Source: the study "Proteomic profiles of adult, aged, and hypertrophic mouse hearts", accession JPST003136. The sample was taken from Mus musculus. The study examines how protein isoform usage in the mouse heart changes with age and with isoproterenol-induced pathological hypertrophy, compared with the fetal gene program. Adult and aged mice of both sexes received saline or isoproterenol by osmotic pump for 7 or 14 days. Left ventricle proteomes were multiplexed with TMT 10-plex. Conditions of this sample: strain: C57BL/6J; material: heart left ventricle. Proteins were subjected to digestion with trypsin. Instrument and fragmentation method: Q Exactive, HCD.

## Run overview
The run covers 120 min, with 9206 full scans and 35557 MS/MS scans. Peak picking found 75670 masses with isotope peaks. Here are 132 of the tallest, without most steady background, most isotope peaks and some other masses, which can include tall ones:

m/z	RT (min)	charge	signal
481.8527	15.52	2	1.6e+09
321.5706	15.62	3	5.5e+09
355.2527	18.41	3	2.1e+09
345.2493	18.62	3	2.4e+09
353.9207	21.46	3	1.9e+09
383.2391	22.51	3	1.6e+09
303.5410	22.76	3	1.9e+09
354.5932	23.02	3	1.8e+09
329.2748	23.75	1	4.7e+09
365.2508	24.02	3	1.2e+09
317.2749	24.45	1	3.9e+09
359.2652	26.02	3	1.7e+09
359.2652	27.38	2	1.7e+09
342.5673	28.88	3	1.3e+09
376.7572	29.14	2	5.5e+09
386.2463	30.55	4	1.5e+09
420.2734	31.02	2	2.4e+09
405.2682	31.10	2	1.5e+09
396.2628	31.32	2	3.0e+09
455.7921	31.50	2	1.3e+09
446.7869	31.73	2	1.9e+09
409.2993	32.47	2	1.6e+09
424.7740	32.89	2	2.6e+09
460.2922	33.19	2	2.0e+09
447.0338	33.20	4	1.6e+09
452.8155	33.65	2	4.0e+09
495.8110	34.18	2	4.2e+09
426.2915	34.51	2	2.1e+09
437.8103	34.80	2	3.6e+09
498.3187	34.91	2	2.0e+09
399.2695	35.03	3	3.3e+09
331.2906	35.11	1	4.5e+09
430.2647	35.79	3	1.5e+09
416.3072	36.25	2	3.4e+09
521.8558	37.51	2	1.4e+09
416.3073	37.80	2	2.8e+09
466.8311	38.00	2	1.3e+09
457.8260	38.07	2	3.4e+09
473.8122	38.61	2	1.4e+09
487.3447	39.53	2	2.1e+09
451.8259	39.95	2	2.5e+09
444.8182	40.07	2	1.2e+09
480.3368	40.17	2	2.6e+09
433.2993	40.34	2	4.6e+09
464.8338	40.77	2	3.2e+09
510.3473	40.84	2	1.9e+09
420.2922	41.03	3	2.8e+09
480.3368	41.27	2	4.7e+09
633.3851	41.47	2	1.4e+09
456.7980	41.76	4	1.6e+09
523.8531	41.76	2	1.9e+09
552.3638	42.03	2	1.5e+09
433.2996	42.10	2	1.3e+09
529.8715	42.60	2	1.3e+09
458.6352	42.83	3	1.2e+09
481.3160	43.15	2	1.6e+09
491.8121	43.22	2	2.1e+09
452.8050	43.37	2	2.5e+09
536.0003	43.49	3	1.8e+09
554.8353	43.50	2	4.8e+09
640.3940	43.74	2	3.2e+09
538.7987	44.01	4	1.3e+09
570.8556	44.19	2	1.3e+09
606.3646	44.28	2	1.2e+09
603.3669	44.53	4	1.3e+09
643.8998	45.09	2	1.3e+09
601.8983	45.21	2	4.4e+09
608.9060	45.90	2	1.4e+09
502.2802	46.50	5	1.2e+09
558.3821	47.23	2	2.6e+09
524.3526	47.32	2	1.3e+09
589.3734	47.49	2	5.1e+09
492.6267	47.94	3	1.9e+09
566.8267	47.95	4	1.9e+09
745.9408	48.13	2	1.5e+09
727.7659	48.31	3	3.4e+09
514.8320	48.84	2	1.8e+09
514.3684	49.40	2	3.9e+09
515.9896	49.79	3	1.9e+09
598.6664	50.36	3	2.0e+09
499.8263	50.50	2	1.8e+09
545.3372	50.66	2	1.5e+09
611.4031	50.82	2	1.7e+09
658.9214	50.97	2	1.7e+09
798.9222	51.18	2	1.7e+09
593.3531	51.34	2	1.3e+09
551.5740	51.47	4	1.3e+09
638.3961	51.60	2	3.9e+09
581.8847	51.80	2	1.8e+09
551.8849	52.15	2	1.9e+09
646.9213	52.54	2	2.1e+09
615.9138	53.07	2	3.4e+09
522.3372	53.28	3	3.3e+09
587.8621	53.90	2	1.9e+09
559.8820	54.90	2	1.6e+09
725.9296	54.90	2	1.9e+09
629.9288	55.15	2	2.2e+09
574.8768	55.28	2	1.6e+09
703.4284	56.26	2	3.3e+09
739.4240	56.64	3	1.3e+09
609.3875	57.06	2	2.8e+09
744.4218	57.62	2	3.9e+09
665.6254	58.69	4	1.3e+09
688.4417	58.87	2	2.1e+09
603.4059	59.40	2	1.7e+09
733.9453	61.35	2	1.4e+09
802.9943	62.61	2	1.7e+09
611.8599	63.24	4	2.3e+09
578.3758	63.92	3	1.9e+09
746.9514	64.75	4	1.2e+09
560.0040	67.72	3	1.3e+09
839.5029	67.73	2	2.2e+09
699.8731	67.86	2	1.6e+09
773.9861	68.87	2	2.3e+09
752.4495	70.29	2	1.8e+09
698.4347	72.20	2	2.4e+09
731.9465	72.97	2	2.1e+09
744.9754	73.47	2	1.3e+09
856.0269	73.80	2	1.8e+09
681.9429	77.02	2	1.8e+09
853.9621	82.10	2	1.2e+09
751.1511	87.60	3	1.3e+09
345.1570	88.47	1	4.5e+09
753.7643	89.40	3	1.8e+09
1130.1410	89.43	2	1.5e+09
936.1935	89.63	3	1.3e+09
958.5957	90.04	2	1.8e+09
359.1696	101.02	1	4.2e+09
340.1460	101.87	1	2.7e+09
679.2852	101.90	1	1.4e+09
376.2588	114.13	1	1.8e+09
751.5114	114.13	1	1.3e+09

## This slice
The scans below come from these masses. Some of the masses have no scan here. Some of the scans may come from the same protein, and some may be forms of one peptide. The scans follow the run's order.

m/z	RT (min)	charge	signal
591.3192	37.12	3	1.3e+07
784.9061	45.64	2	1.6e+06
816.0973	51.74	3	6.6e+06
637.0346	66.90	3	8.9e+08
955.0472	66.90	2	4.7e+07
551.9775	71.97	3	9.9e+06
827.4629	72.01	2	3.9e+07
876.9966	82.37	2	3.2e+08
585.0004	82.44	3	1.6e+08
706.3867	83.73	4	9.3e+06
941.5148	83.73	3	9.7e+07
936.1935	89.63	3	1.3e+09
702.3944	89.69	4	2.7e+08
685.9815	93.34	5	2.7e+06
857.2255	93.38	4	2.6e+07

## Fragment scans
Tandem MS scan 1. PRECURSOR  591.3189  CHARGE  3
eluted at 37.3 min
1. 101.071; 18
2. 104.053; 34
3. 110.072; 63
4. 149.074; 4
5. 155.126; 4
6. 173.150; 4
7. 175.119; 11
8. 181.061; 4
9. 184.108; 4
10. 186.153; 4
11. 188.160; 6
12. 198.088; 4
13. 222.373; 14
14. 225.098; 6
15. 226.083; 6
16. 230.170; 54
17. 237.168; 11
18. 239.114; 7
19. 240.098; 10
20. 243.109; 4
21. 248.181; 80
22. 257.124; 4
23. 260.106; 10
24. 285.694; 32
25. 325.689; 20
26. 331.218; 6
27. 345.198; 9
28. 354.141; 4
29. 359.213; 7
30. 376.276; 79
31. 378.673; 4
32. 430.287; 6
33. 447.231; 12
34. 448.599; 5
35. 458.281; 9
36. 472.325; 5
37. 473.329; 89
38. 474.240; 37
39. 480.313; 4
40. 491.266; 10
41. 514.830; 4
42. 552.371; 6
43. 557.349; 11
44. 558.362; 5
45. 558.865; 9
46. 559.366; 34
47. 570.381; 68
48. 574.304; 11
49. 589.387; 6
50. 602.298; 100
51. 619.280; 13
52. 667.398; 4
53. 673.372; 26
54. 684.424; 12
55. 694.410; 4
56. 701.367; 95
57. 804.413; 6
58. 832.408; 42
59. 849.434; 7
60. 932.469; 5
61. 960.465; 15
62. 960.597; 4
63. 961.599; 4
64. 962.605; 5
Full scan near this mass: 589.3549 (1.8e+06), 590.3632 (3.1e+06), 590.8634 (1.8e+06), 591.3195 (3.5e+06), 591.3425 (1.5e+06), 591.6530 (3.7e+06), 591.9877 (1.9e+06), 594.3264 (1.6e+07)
Annotated peaks: 376.276 = y1 | 473.329 = y2 | 237.168 = y2 2+ | 570.381 = y3 | 285.694 = y3 2+ | 684.424 = y4 | 359.213 = b1 | 474.240 = b2 | 602.298 = b3 | 701.367 = b4 | 832.408 = b5 | 960.465 = b6 | 552.371 = y3-H2O | 667.398 = y4-NH3 | 331.218 = a1 | 574.304 = a3 | 673.372 = a4 | 804.413 = a5 | 932.469 = a6 | 243.109 = internal QN | 257.124 = internal QQ | 260.106 = internal MQ | 101.071 = immonium Q | 104.053 = immonium M | 230.170 = cleaved tag
Peptide: [+229.1629]-EDQVMQQNPPK[+229.1629]
Confidence: near certain, 99%
Next best: none
Protein: Myosin-6 (Myh6, Q02566) (or a close relative)

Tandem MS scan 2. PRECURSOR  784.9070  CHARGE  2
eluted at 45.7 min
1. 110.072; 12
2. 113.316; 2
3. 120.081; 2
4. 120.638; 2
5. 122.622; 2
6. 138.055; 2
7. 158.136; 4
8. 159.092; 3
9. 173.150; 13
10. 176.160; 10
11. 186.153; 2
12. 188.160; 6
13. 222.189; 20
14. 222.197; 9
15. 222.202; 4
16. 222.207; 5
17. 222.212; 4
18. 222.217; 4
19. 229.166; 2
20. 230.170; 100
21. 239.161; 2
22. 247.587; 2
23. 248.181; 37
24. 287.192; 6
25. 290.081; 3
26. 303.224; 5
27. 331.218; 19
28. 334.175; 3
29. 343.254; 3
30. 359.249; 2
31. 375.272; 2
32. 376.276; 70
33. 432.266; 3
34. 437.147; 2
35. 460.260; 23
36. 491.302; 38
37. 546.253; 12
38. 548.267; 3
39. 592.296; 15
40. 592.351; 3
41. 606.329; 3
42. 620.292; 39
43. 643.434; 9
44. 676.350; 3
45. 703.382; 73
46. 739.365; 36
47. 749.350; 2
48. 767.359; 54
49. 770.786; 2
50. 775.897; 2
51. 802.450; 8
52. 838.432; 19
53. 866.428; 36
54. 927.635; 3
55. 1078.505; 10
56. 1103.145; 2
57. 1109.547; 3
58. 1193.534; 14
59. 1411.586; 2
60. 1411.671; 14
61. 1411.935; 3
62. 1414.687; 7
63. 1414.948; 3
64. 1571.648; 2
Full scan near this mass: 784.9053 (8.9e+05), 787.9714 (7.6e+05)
Annotated peaks: 376.276 = y1 | 491.302 = y2 | 606.329 = y3 | 703.382 = y4 | 802.450 = y5 | 1109.547 = y7 | 331.218 = b1 | 460.260 = b2 | 620.292 = b3 | 767.359 = b4 | 866.428 = b5 | 1078.505 = b7 | 1193.534 = b8 | 359.249 = y1-NH3 | 749.350 = b4-H2O | 303.224 = a1 | 432.266 = a2 | 592.296 = a3 | 739.365 = a4 | 838.432 = a5 | 775.897 = precursor-H2O 2+ | 290.081 = internal EC[+57.0215] | 437.147 = internal EC[+57.0215]F | 120.081 = immonium F | 230.170 = cleaved tag
Peptide: [+229.1629]-TEC[+57.0215]FVPDDK[+229.1629]
Confidence: near certain, 99%
Next best: none
Protein: Myosin-6 (Myh6, Q02566)

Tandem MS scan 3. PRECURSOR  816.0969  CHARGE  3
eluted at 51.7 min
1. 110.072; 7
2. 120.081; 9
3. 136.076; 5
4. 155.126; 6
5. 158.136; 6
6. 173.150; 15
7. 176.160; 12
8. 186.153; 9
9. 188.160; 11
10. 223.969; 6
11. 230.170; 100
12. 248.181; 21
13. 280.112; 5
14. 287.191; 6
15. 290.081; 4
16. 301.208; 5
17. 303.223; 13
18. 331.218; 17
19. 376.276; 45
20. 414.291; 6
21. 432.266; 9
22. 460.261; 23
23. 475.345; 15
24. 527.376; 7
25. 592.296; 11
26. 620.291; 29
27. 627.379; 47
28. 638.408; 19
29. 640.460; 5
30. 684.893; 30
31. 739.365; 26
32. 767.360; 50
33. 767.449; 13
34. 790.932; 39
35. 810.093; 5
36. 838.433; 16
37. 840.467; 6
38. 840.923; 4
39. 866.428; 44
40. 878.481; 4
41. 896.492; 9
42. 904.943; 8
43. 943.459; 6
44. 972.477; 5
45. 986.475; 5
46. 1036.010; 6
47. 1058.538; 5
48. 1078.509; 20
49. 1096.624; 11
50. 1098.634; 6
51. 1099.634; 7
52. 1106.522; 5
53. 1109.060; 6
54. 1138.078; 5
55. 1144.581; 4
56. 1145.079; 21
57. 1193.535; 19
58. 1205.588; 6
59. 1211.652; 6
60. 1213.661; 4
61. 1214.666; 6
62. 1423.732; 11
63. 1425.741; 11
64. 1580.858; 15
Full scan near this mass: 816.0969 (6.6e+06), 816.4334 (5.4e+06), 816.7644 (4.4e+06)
Compared with scan 2, the neutral mass is about 877.47 Da heavier. Recurring here: that scan's b1, b2, b3, b4, b5, b7, b8 and y1. Moved by the same mass: scan 2's y4 to 1580.858 (y9 here).
Annotated peaks: 376.276 = y1 | 475.345 = y2 | 638.408 = y3 | 767.449 = y4 | 896.492 = y5 | 627.379 = y6 2+ | 684.893 = y7 2+ | 1580.858 = y9 | 790.932 = y9 2+ | 840.467 = y10 2+ | 1058.538 = y13 2+ | 331.218 = b1 | 460.261 = b2 | 620.291 = b3 | 767.360 = b4 | 866.428 = b5 | 1078.509 = b7 | 1193.535 = b8 | 904.943 = b11 2+ | 986.475 = b12 2+ | 1036.010 = b13 2+ | 878.481 = y5-H2O | 303.223 = a1 | 432.266 = a2 | 592.296 = a3 | 739.365 = a4 | 838.433 = a5 | 810.093 = precursor-H2O 3+ | 290.081 = internal EC[+57.0215] | 943.459 = internal PDDK[+229.1629]EE | 120.081 = immonium F | 136.076 = immonium Y | 230.170 = cleaved tag
Peptide: [+229.1629]-TEC[+57.0215]FVPDDK[+229.1629]EEYVK[+229.1629]
Confidence: near certain, 99%
Next best: none
Protein: Myosin-6 (Myh6, Q02566)

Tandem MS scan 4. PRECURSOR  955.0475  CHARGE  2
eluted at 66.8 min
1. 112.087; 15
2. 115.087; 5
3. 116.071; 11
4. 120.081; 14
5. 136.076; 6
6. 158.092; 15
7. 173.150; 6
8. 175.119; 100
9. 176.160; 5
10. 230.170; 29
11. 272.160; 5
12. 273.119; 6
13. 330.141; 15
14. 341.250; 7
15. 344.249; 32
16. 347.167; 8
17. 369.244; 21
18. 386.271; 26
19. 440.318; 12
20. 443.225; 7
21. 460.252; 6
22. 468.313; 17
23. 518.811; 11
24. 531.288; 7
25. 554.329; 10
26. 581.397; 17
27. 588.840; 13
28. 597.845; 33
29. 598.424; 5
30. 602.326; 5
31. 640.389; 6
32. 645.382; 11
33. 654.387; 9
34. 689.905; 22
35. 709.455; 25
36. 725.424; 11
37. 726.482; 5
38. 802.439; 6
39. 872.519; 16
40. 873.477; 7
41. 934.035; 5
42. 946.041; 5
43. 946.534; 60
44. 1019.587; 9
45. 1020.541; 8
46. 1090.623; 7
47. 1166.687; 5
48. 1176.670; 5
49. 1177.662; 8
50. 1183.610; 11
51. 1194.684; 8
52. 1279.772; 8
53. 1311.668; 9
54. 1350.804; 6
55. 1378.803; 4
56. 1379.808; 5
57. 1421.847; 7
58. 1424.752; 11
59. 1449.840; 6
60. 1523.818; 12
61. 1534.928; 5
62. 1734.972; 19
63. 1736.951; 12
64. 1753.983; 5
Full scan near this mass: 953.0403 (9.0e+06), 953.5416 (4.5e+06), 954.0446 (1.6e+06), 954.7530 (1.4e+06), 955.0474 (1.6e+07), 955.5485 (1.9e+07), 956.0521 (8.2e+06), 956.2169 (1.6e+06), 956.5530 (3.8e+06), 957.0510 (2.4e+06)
Annotated peaks: 175.119 = y1 | 347.167 = y3 | 460.252 = y4 | 531.288 = y5 | 602.326 = y6 | 802.439 = y8 | 873.477 = y9 | 1020.541 = y10 | 1183.610 = y11 | 1311.668 = y12 | 1424.752 = y13 | 1523.818 = y14 | 386.271 = b1 | 598.424 = b3 | 726.482 = b4 | 554.329 = b7 2+ | 1194.684 = b8 | 597.845 = b8 2+ | 654.387 = b9 2+ | 1378.803 = b10 | 689.905 = b10 2+ | 1449.840 = b11 | 725.424 = b11 2+ | 1734.972 = b14 | 158.092 = y1-NH3 | 273.119 = y2-NH3 | 330.141 = y3-NH3 | 443.225 = y4-NH3 | 468.313 = b2-NH3 | 581.397 = b3-NH3 | 709.455 = b4-NH3 | 872.519 = b5-NH3 | 1019.587 = b6-NH3 | 1090.623 = b7-NH3 | 1176.670 = b8-H2O | 1177.662 = b8-NH3 | 588.840 = b8-H2O 2+ | 645.382 = b9-H2O 2+ | 1166.687 = a8 | 1350.804 = a10 | 1421.847 = a11 | 946.041 = precursor-H2O 2+ | 946.534 = precursor-NH3 2+ | 272.160 = internal ASI | 112.087 = immonium R-NH3 | 120.081 = immonium F | 136.076 = immonium Y | 230.170 = cleaved tag | 1379.808 = b10 M+1
Peptide: [+229.1629]-RVIQYFASIAAIGDR
Confidence: near certain, 99%
Next best: none
Protein: Myosin-6 (Myh6, Q02566)

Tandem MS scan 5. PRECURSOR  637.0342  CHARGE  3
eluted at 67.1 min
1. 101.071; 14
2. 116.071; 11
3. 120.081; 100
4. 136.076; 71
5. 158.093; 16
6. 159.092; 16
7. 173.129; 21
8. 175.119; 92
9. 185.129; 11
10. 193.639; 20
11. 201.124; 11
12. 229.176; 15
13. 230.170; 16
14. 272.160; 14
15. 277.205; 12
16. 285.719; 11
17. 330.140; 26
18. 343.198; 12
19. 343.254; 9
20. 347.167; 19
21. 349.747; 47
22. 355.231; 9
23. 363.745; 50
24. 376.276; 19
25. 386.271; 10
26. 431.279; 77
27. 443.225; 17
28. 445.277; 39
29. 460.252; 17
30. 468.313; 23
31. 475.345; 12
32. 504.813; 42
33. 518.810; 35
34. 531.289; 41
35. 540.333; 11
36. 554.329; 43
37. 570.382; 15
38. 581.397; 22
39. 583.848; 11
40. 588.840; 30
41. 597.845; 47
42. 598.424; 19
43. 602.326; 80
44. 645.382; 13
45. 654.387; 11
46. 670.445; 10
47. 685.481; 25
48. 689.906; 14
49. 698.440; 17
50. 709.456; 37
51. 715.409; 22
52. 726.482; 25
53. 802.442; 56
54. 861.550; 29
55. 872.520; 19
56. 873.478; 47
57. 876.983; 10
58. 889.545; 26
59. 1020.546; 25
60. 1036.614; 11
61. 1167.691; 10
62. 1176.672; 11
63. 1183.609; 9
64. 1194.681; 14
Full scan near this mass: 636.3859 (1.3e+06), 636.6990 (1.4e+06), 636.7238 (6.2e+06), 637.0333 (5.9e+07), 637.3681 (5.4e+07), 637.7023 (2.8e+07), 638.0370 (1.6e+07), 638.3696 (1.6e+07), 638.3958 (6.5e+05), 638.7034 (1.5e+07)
The same neutral mass as scan 4, at another charge and at about the same time. The peaks in common include scan 4's y3, y4, y5, y6, y8, y9, y10 and y11.
Annotated peaks: 175.119 = y1 | 347.167 = y3 | 460.252 = y4 | 531.289 = y5 | 602.326 = y6 | 715.409 = y7 | 802.442 = y8 | 873.478 = y9 | 1020.546 = y10 | 1183.609 = y11 | 386.271 = b1 | 193.639 = b1 2+ | 598.424 = b3 | 726.482 = b4 | 363.745 = b4 2+ | 889.545 = b5 | 445.277 = b5 2+ | 1036.614 = b6 | 518.810 = b6 2+ | 554.329 = b7 2+ | 1194.681 = b8 | 597.845 = b8 2+ | 654.387 = b9 2+ | 689.906 = b10 2+ | 158.093 = y1-NH3 | 330.140 = y3-NH3 | 443.225 = y4-NH3 | 468.313 = b2-NH3 | 581.397 = b3-NH3 | 709.456 = b4-NH3 | 355.231 = b4-NH3 2+ | 872.520 = b5-NH3 | 1176.672 = b8-H2O | 588.840 = b8-H2O 2+ | 645.382 = b9-H2O 2+ | 861.550 = a5 | 173.129 = internal SI-CO | 185.129 = internal IA | 201.124 = internal SI | 272.160 = internal ASI | 343.198 = internal ASIA | 101.071 = immonium Q | 120.081 = immonium F | 136.076 = immonium Y | 230.170 = cleaved tag
Peptide: [+229.1629]-RVIQYFASIAAIGDR
Confidence: near certain, 99%
Next best: none
Protein: Myosin-6 (Myh6, Q02566)

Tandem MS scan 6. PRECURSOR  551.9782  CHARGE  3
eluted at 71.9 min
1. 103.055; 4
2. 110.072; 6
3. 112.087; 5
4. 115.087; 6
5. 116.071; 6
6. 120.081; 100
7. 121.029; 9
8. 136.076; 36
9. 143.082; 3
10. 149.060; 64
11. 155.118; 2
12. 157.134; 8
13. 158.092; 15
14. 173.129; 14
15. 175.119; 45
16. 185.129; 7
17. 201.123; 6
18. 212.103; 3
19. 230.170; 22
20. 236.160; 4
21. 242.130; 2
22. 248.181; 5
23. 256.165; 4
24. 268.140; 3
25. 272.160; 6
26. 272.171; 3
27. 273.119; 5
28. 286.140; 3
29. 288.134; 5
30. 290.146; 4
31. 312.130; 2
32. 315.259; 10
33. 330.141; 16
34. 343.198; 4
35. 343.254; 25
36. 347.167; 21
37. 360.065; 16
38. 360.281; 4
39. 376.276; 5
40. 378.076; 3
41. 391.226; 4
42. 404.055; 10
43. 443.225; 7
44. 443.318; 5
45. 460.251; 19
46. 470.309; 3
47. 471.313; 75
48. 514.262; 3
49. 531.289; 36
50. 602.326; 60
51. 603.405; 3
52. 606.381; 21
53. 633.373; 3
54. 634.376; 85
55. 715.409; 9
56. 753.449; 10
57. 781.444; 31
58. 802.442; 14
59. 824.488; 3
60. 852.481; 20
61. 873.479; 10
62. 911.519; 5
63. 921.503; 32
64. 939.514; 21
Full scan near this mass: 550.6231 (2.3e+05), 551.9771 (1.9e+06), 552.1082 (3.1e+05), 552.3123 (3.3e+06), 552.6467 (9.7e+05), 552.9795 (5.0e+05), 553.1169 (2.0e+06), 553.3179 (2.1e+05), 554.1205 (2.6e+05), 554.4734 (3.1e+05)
Against scan 4, this peptide measures about 255.17 Da lighter. Shared peaks include scan 4's y1, y3, y4, y5, y6, y8 and y9. Moved by the same mass: scan 4's b3 to 343.254 (b1 here), b4 to 471.313 (b2 here), b8 to 939.514 (b6 here).
Annotated peaks: 175.119 = y1 | 290.146 = y2 | 347.167 = y3 | 460.251 = y4 | 531.289 = y5 | 602.326 = y6 | 715.409 = y7 | 802.442 = y8 | 873.479 = y9 | 343.254 = b1 | 471.313 = b2 | 634.376 = b3 | 781.444 = b4 | 852.481 = b5 | 939.514 = b6 | 158.092 = y1-NH3 | 273.119 = y2-NH3 | 330.141 = y3-NH3 | 443.225 = y4-NH3 | 514.262 = y5-NH3 | 921.503 = b6-H2O | 315.259 = a1 | 443.318 = a2 | 606.381 = a3 | 753.449 = a4 | 824.488 = a5 | 911.519 = a6 | 115.087 = internal AA-CO | 143.082 = internal AA | 157.134 = internal IA-CO | 173.129 = internal SI-CO | 185.129 = internal IA | 201.123 = internal SI | 256.165 = internal IAA | 272.160 = internal ASI | 286.140 = internal IGD | 343.198 = internal ASIA | 112.087 = immonium R-NH3 | 120.081 = immonium F | 136.076 = immonium Y | 230.170 = cleaved tag
Peptide: [+229.1629]-IQYFASIAAIGDR
Confidence: near certain, 99%
Next best: none
Protein: Myosin-6 (Myh6, Q02566)

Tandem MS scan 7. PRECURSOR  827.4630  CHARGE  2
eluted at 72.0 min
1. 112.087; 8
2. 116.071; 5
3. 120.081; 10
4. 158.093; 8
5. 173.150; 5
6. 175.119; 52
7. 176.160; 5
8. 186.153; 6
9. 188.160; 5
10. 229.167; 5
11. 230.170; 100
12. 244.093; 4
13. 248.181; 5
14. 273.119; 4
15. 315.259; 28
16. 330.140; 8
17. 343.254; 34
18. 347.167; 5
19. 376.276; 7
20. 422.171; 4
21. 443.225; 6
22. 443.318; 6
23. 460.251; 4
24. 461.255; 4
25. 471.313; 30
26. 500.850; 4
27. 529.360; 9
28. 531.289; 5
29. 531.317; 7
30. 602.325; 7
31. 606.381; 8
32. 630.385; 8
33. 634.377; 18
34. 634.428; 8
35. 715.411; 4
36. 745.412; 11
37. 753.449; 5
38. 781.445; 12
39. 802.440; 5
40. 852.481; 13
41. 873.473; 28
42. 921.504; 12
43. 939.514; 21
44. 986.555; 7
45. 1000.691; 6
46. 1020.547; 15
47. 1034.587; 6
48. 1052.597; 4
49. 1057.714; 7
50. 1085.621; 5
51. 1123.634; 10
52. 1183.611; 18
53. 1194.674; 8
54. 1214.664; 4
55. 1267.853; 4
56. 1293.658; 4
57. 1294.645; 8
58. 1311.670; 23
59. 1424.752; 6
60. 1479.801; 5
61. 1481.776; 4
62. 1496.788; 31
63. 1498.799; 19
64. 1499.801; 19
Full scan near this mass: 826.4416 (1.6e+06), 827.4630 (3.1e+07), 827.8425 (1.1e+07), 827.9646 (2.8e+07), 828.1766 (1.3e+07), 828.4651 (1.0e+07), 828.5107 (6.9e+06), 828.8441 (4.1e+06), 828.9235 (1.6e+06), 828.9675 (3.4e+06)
Same neutral mass as scan 6, at another charge and at about the same time. Recurring here: scan 6's y1, y3, y4, y5, y6, y7, y8 and y9.
Annotated peaks: 175.119 = y1 | 347.167 = y3 | 460.251 = y4 | 531.289 = y5 | 602.325 = y6 | 715.411 = y7 | 802.440 = y8 | 873.473 = y9 | 1020.547 = y10 | 1183.611 = y11 | 1311.670 = y12 | 343.254 = b1 | 471.313 = b2 | 634.377 = b3 | 781.445 = b4 | 852.481 = b5 | 939.514 = b6 | 1052.597 = b7 | 1123.634 = b8 | 1194.674 = b9 | 1479.801 = b12 | 158.093 = y1-NH3 | 273.119 = y2-NH3 | 330.140 = y3-NH3 | 443.225 = y4-NH3 | 1293.658 = y12-H2O | 1294.645 = y12-NH3 | 921.504 = b6-H2O | 1034.587 = b7-H2O | 315.259 = a1 | 443.318 = a2 | 606.381 = a3 | 753.449 = a4 | 112.087 = immonium R-NH3 | 120.081 = immonium F | 230.170 = cleaved tag
Peptide: [+229.1629]-IQYFASIAAIGDR
Confidence: near certain, 99%
Next best: none
Protein: Myosin-6 (Myh6, Q02566)

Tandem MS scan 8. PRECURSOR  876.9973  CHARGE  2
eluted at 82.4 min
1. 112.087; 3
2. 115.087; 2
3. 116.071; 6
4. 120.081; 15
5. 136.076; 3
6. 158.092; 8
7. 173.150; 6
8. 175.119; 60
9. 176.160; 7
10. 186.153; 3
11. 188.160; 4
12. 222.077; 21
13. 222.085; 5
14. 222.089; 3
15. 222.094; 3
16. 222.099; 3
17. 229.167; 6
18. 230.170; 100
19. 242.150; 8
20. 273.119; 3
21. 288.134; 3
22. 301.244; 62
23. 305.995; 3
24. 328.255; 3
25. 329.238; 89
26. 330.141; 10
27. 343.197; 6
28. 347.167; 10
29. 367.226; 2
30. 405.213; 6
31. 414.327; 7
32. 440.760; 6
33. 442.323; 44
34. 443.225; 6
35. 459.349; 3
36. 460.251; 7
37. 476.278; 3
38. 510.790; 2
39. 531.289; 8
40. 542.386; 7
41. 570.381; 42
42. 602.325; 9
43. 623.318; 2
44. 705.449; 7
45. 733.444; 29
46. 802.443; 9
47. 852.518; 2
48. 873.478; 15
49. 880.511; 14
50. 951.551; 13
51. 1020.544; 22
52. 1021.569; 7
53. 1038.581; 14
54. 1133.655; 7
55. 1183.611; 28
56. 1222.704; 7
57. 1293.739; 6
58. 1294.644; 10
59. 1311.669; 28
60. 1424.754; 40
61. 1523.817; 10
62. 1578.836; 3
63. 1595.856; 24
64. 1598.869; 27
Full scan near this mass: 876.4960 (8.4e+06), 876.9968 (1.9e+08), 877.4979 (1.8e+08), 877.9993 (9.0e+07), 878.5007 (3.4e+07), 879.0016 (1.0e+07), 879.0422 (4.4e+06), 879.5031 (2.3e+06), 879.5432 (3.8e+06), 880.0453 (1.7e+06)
Relative to scan 6, this peptide measures about 99.07 Da heavier. The peaks in common include scan 6's y1, y3, y4, y5, y6, y8 and y9. Moved by the same mass: that scan's b1 to 442.323 (b2 here), b2 to 570.381 (b3 here), b3 to 733.444 (b4 here), b4 to 880.511 (b5 here), b5 to 951.551 (b6 here).
Annotated peaks: 175.119 = y1 | 347.167 = y3 | 460.251 = y4 | 531.289 = y5 | 602.325 = y6 | 802.443 = y8 | 873.478 = y9 | 1020.544 = y10 | 1183.611 = y11 | 1311.669 = y12 | 1424.754 = y13 | 329.238 = b1 | 442.323 = b2 | 570.381 = b3 | 733.444 = b4 | 880.511 = b5 | 951.551 = b6 | 1038.581 = b7 | 1222.704 = b9 | 1293.739 = b10 | 158.092 = y1-NH3 | 273.119 = y2-NH3 | 330.141 = y3-NH3 | 443.225 = y4-NH3 | 1294.644 = y12-NH3 | 1133.655 = b8-H2O | 301.244 = a1 | 414.327 = a2 | 542.386 = a3 | 705.449 = a4 | 852.518 = a5 | 242.150 = internal IQ | 343.197 = internal ASIA | 405.213 = internal IQY | 112.087 = immonium R-NH3 | 120.081 = immonium F | 136.076 = immonium Y | 230.170 = cleaved tag
Peptide: [+229.1629]-VIQYFASIAAIGDR
Confidence: near certain, 99%
Next best: none
Protein: Myosin-6 (Myh6, Q02566)

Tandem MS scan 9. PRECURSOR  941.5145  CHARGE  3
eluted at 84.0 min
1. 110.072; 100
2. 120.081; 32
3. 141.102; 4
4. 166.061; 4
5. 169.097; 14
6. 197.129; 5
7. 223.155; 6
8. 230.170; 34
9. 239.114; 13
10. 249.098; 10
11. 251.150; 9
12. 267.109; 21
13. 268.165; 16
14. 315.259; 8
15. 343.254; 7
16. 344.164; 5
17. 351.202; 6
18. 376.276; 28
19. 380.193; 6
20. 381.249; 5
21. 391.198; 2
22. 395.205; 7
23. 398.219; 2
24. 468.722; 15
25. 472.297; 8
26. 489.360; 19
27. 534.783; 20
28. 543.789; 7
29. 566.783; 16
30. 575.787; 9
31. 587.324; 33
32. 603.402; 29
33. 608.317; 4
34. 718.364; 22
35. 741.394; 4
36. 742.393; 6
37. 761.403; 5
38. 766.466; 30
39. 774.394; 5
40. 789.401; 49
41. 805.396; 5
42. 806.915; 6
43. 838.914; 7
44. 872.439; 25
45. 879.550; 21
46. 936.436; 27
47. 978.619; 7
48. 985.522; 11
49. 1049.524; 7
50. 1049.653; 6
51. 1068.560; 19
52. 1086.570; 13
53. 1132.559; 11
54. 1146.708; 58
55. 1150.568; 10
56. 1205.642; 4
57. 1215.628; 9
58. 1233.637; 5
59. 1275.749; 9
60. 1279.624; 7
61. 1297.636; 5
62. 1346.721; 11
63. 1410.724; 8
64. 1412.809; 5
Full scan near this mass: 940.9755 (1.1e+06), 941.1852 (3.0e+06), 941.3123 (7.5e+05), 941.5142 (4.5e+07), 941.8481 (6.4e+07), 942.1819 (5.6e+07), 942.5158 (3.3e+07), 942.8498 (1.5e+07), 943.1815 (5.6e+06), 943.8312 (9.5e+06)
Annotated peaks: 376.276 = y1 | 489.360 = y2 | 603.402 = y3 | 766.466 = y4 | 879.550 = y5 | 978.619 = y6 | 1049.653 = y7 | 1146.708 = y8 | 1275.749 = y9 | 1412.809 = y10 | 343.254 = b1 | 472.297 = b2 | 587.324 = b3 | 718.364 = b4 | 789.401 = b5 | 936.436 = b6 | 1049.524 = b7 | 1150.568 = b8 | 1297.636 = b9 | 1410.724 = b10 | 774.394 = b11 2+ | 838.914 = b12 2+ | 872.439 = b6-CH4SO | 985.522 = b7-CH4SO | 1086.570 = b8-CH4SO | 1132.559 = b8-H2O | 1233.637 = b9-CH4SO | 1279.624 = b9-H2O | 1346.721 = b10-CH4SO | 1215.628 = b19-NH3 2+ | 315.259 = a1 | 761.403 = a5 | 141.102 = internal PA-CO | 169.097 = internal PA | 223.155 = internal LH-CO | 239.114 = internal HE-CO | 249.098 = internal HE-H2O | 251.150 = internal LH | 267.109 = internal HE | 268.165 = internal PAV | 380.193 = internal LHE | 381.249 = internal PAVL | 391.198 = internal LYN | 398.219 = internal FLH | 110.072 = immonium H | 120.081 = immonium F | 230.170 = cleaved tag
Peptide: [+229.1629]-IEDMAM[+15.9949]LTFLHEPAVLYNLK[+229.1629]
Confidence: near certain, 99%
Next best: none
Protein: Myosin-6 (Myh6, Q02566) (or a close relative)

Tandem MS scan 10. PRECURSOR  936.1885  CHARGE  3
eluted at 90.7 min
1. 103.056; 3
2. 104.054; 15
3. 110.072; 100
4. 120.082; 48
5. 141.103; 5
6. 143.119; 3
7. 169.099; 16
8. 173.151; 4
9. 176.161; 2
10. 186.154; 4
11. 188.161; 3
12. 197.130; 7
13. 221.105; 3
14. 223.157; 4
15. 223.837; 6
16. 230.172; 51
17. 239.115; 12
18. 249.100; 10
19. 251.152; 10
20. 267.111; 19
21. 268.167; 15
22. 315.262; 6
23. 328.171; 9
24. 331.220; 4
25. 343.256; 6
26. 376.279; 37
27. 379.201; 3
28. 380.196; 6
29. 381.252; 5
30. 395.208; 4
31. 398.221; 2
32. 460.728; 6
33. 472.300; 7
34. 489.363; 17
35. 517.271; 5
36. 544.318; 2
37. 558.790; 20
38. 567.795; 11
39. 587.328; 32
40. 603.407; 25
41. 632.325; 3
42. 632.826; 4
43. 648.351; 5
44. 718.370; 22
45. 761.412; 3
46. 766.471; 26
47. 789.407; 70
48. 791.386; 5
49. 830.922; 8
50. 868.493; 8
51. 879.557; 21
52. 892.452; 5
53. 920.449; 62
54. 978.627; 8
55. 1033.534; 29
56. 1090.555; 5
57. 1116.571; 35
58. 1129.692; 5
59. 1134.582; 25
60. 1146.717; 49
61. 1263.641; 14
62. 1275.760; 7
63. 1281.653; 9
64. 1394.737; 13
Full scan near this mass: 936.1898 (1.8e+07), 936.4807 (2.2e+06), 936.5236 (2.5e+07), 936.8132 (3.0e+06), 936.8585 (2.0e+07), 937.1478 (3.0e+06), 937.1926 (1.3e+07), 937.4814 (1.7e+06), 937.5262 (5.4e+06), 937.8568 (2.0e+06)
Against scan 9, this peptide measures about 15.98 Da lighter. Shared peaks include scan 9's y1, y2, y3, y4, y5, y6, y8 and y9. Moved by the same mass: scan 9's b6 to 920.449, b7 to 1033.534, b8 to 1134.582, b9 to 1281.653, b10 to 1394.737.
Annotated peaks: 376.279 = y1 | 489.363 = y2 | 603.407 = y3 | 766.471 = y4 | 879.557 = y5 | 978.627 = y6 | 1146.717 = y8 | 1275.760 = y9 | 343.256 = b1 | 472.300 = b2 | 587.328 = b3 | 718.370 = b4 | 789.407 = b5 | 920.449 = b6 | 1033.534 = b7 | 1134.582 = b8 | 1281.653 = b9 | 1394.737 = b10 | 830.922 = b12 2+ | 1129.692 = y8-NH3 | 1116.571 = b8-H2O | 1263.641 = b9-H2O | 315.262 = a1 | 761.412 = a5 | 892.452 = a6 | 141.103 = internal PA-CO | 169.099 = internal PA | 223.157 = internal LH-CO | 239.115 = internal HE-CO | 249.100 = internal HE-H2O | 251.152 = internal LH | 267.111 = internal HE | 268.167 = internal PAV | 380.196 = internal LHE | 381.252 = internal PAVL | 398.221 = internal FLH | 544.318 = internal PAVLY | 104.054 = immonium M | 110.072 = immonium H | 120.082 = immonium F | 230.172 = cleaved tag
Peptide: [+229.1629]-IEDMAMLTFLHEPAVLYNLK[+229.1629]
Confidence: very likely, 90%
Next best: none
Protein: Myosin-6 (Myh6, Q02566) (or a close relative)

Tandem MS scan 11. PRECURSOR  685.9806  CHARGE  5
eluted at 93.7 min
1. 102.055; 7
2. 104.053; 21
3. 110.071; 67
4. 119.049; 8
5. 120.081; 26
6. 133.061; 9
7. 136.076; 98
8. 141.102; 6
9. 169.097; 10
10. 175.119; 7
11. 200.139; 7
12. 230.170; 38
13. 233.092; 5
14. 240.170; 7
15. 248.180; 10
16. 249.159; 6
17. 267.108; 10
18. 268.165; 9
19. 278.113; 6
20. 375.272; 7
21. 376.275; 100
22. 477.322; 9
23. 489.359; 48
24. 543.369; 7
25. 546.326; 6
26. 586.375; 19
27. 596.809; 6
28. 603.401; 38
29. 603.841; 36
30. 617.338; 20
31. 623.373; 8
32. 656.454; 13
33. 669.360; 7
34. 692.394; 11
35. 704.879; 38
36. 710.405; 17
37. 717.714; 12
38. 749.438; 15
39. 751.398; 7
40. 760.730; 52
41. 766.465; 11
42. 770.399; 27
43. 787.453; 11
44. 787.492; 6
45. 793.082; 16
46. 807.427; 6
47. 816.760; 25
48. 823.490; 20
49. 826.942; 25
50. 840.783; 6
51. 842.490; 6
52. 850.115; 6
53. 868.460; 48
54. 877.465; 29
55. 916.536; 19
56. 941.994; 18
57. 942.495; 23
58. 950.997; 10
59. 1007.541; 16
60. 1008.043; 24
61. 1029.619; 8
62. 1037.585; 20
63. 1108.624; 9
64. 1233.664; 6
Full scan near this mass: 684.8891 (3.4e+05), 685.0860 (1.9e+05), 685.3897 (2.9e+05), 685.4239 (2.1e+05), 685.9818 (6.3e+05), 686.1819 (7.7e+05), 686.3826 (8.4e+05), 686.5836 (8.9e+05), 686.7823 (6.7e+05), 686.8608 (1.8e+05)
Relative to scan 10, this peptide measures about 619.32 Da heavier. The peaks in common include scan 10's y1, y2, y3 and y4.
Annotated peaks: 376.275 = y1 | 489.359 = y2 | 603.401 = y3 | 766.465 = y4 | 546.326 = b5 2+ | 603.841 = b6 2+ | 669.360 = b7 2+ | 704.879 = b8 2+ | 770.399 = b9 2+ | 826.942 = b10 2+ | 877.465 = b11 2+ | 950.997 = b12 2+ | 1007.541 = b13 2+ | 717.714 = b14 3+ | 760.730 = b15 3+ | 793.082 = b16 3+ | 816.760 = b17 3+ | 586.375 = y3-NH3 | 749.438 = y4-NH3 | 868.460 = b11-H2O 2+ | 941.994 = b12-H2O 2+ | 141.102 = internal PA-CO | 169.097 = internal PA | 267.108 = internal HE | 268.165 = internal PAV | 278.113 = internal YN | 102.055 = immonium E | 104.053 = immonium M | 110.071 = immonium H | 120.081 = immonium F | 136.076 = immonium Y | 230.170 = cleaved tag | 942.495 = b12-H2O 2+ M+1 | 1008.043 = b13 2+ M+1
Peptide: [+229.1629]-FDK[+229.1629]IEDMAMLTFLHEPAVLYNLK[+229.1629]
Confidence: near certain, 99%
Next best: none
Protein: Myosin-6 (Myh6, Q02566) (or a close relative)

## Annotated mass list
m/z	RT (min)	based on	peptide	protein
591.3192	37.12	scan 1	[+229.1629]-EDQVMQQNPPK[+229.1629]	Myh6 (or a close relative)
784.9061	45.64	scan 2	[+229.1629]-TEC[+57.0215]FVPDDK[+229.1629]	Myh6
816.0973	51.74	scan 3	[+229.1629]-TEC[+57.0215]FVPDDK[+229.1629]EEYVK[+229.1629]	Myh6
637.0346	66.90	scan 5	[+229.1629]-RVIQYFASIAAIGDR	Myh6
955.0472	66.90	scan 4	[+229.1629]-RVIQYFASIAAIGDR	Myh6
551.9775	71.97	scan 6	[+229.1629]-IQYFASIAAIGDR	Myh6
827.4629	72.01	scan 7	[+229.1629]-IQYFASIAAIGDR	Myh6
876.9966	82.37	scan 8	[+229.1629]-VIQYFASIAAIGDR	Myh6
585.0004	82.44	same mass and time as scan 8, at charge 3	[+229.1629]-VIQYFASIAAIGDR	Myh6
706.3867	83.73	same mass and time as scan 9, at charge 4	[+229.1629]-IEDMAM[+15.9949]LTFLHEPAVLYNLK[+229.1629]	Myh6 (or a close relative)
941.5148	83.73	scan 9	[+229.1629]-IEDMAM[+15.9949]LTFLHEPAVLYNLK[+229.1629]	Myh6 (or a close relative)
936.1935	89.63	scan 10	[+229.1629]-IEDMAMLTFLHEPAVLYNLK[+229.1629]	Myh6 (or a close relative)
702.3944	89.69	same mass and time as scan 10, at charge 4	[+229.1629]-IEDMAMLTFLHEPAVLYNLK[+229.1629]	Myh6 (or a close relative)
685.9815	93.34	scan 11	[+229.1629]-FDK[+229.1629]IEDMAMLTFLHEPAVLYNLK[+229.1629]	Myh6 (or a close relative)
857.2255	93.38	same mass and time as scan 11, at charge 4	[+229.1629]-FDK[+229.1629]IEDMAMLTFLHEPAVLYNLK[+229.1629]	Myh6 (or a close relative)

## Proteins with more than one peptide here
- Scans 1, 2, 3, 4, 5, 6, 7, 8, 9, 10 and 11: 8 peptides of Myosin-6 (Myh6, Q02566). These scans cover residues 35-48, 73-106 and 190-204 of its 1938 residues. 3 of the peptides could also come from a close relative.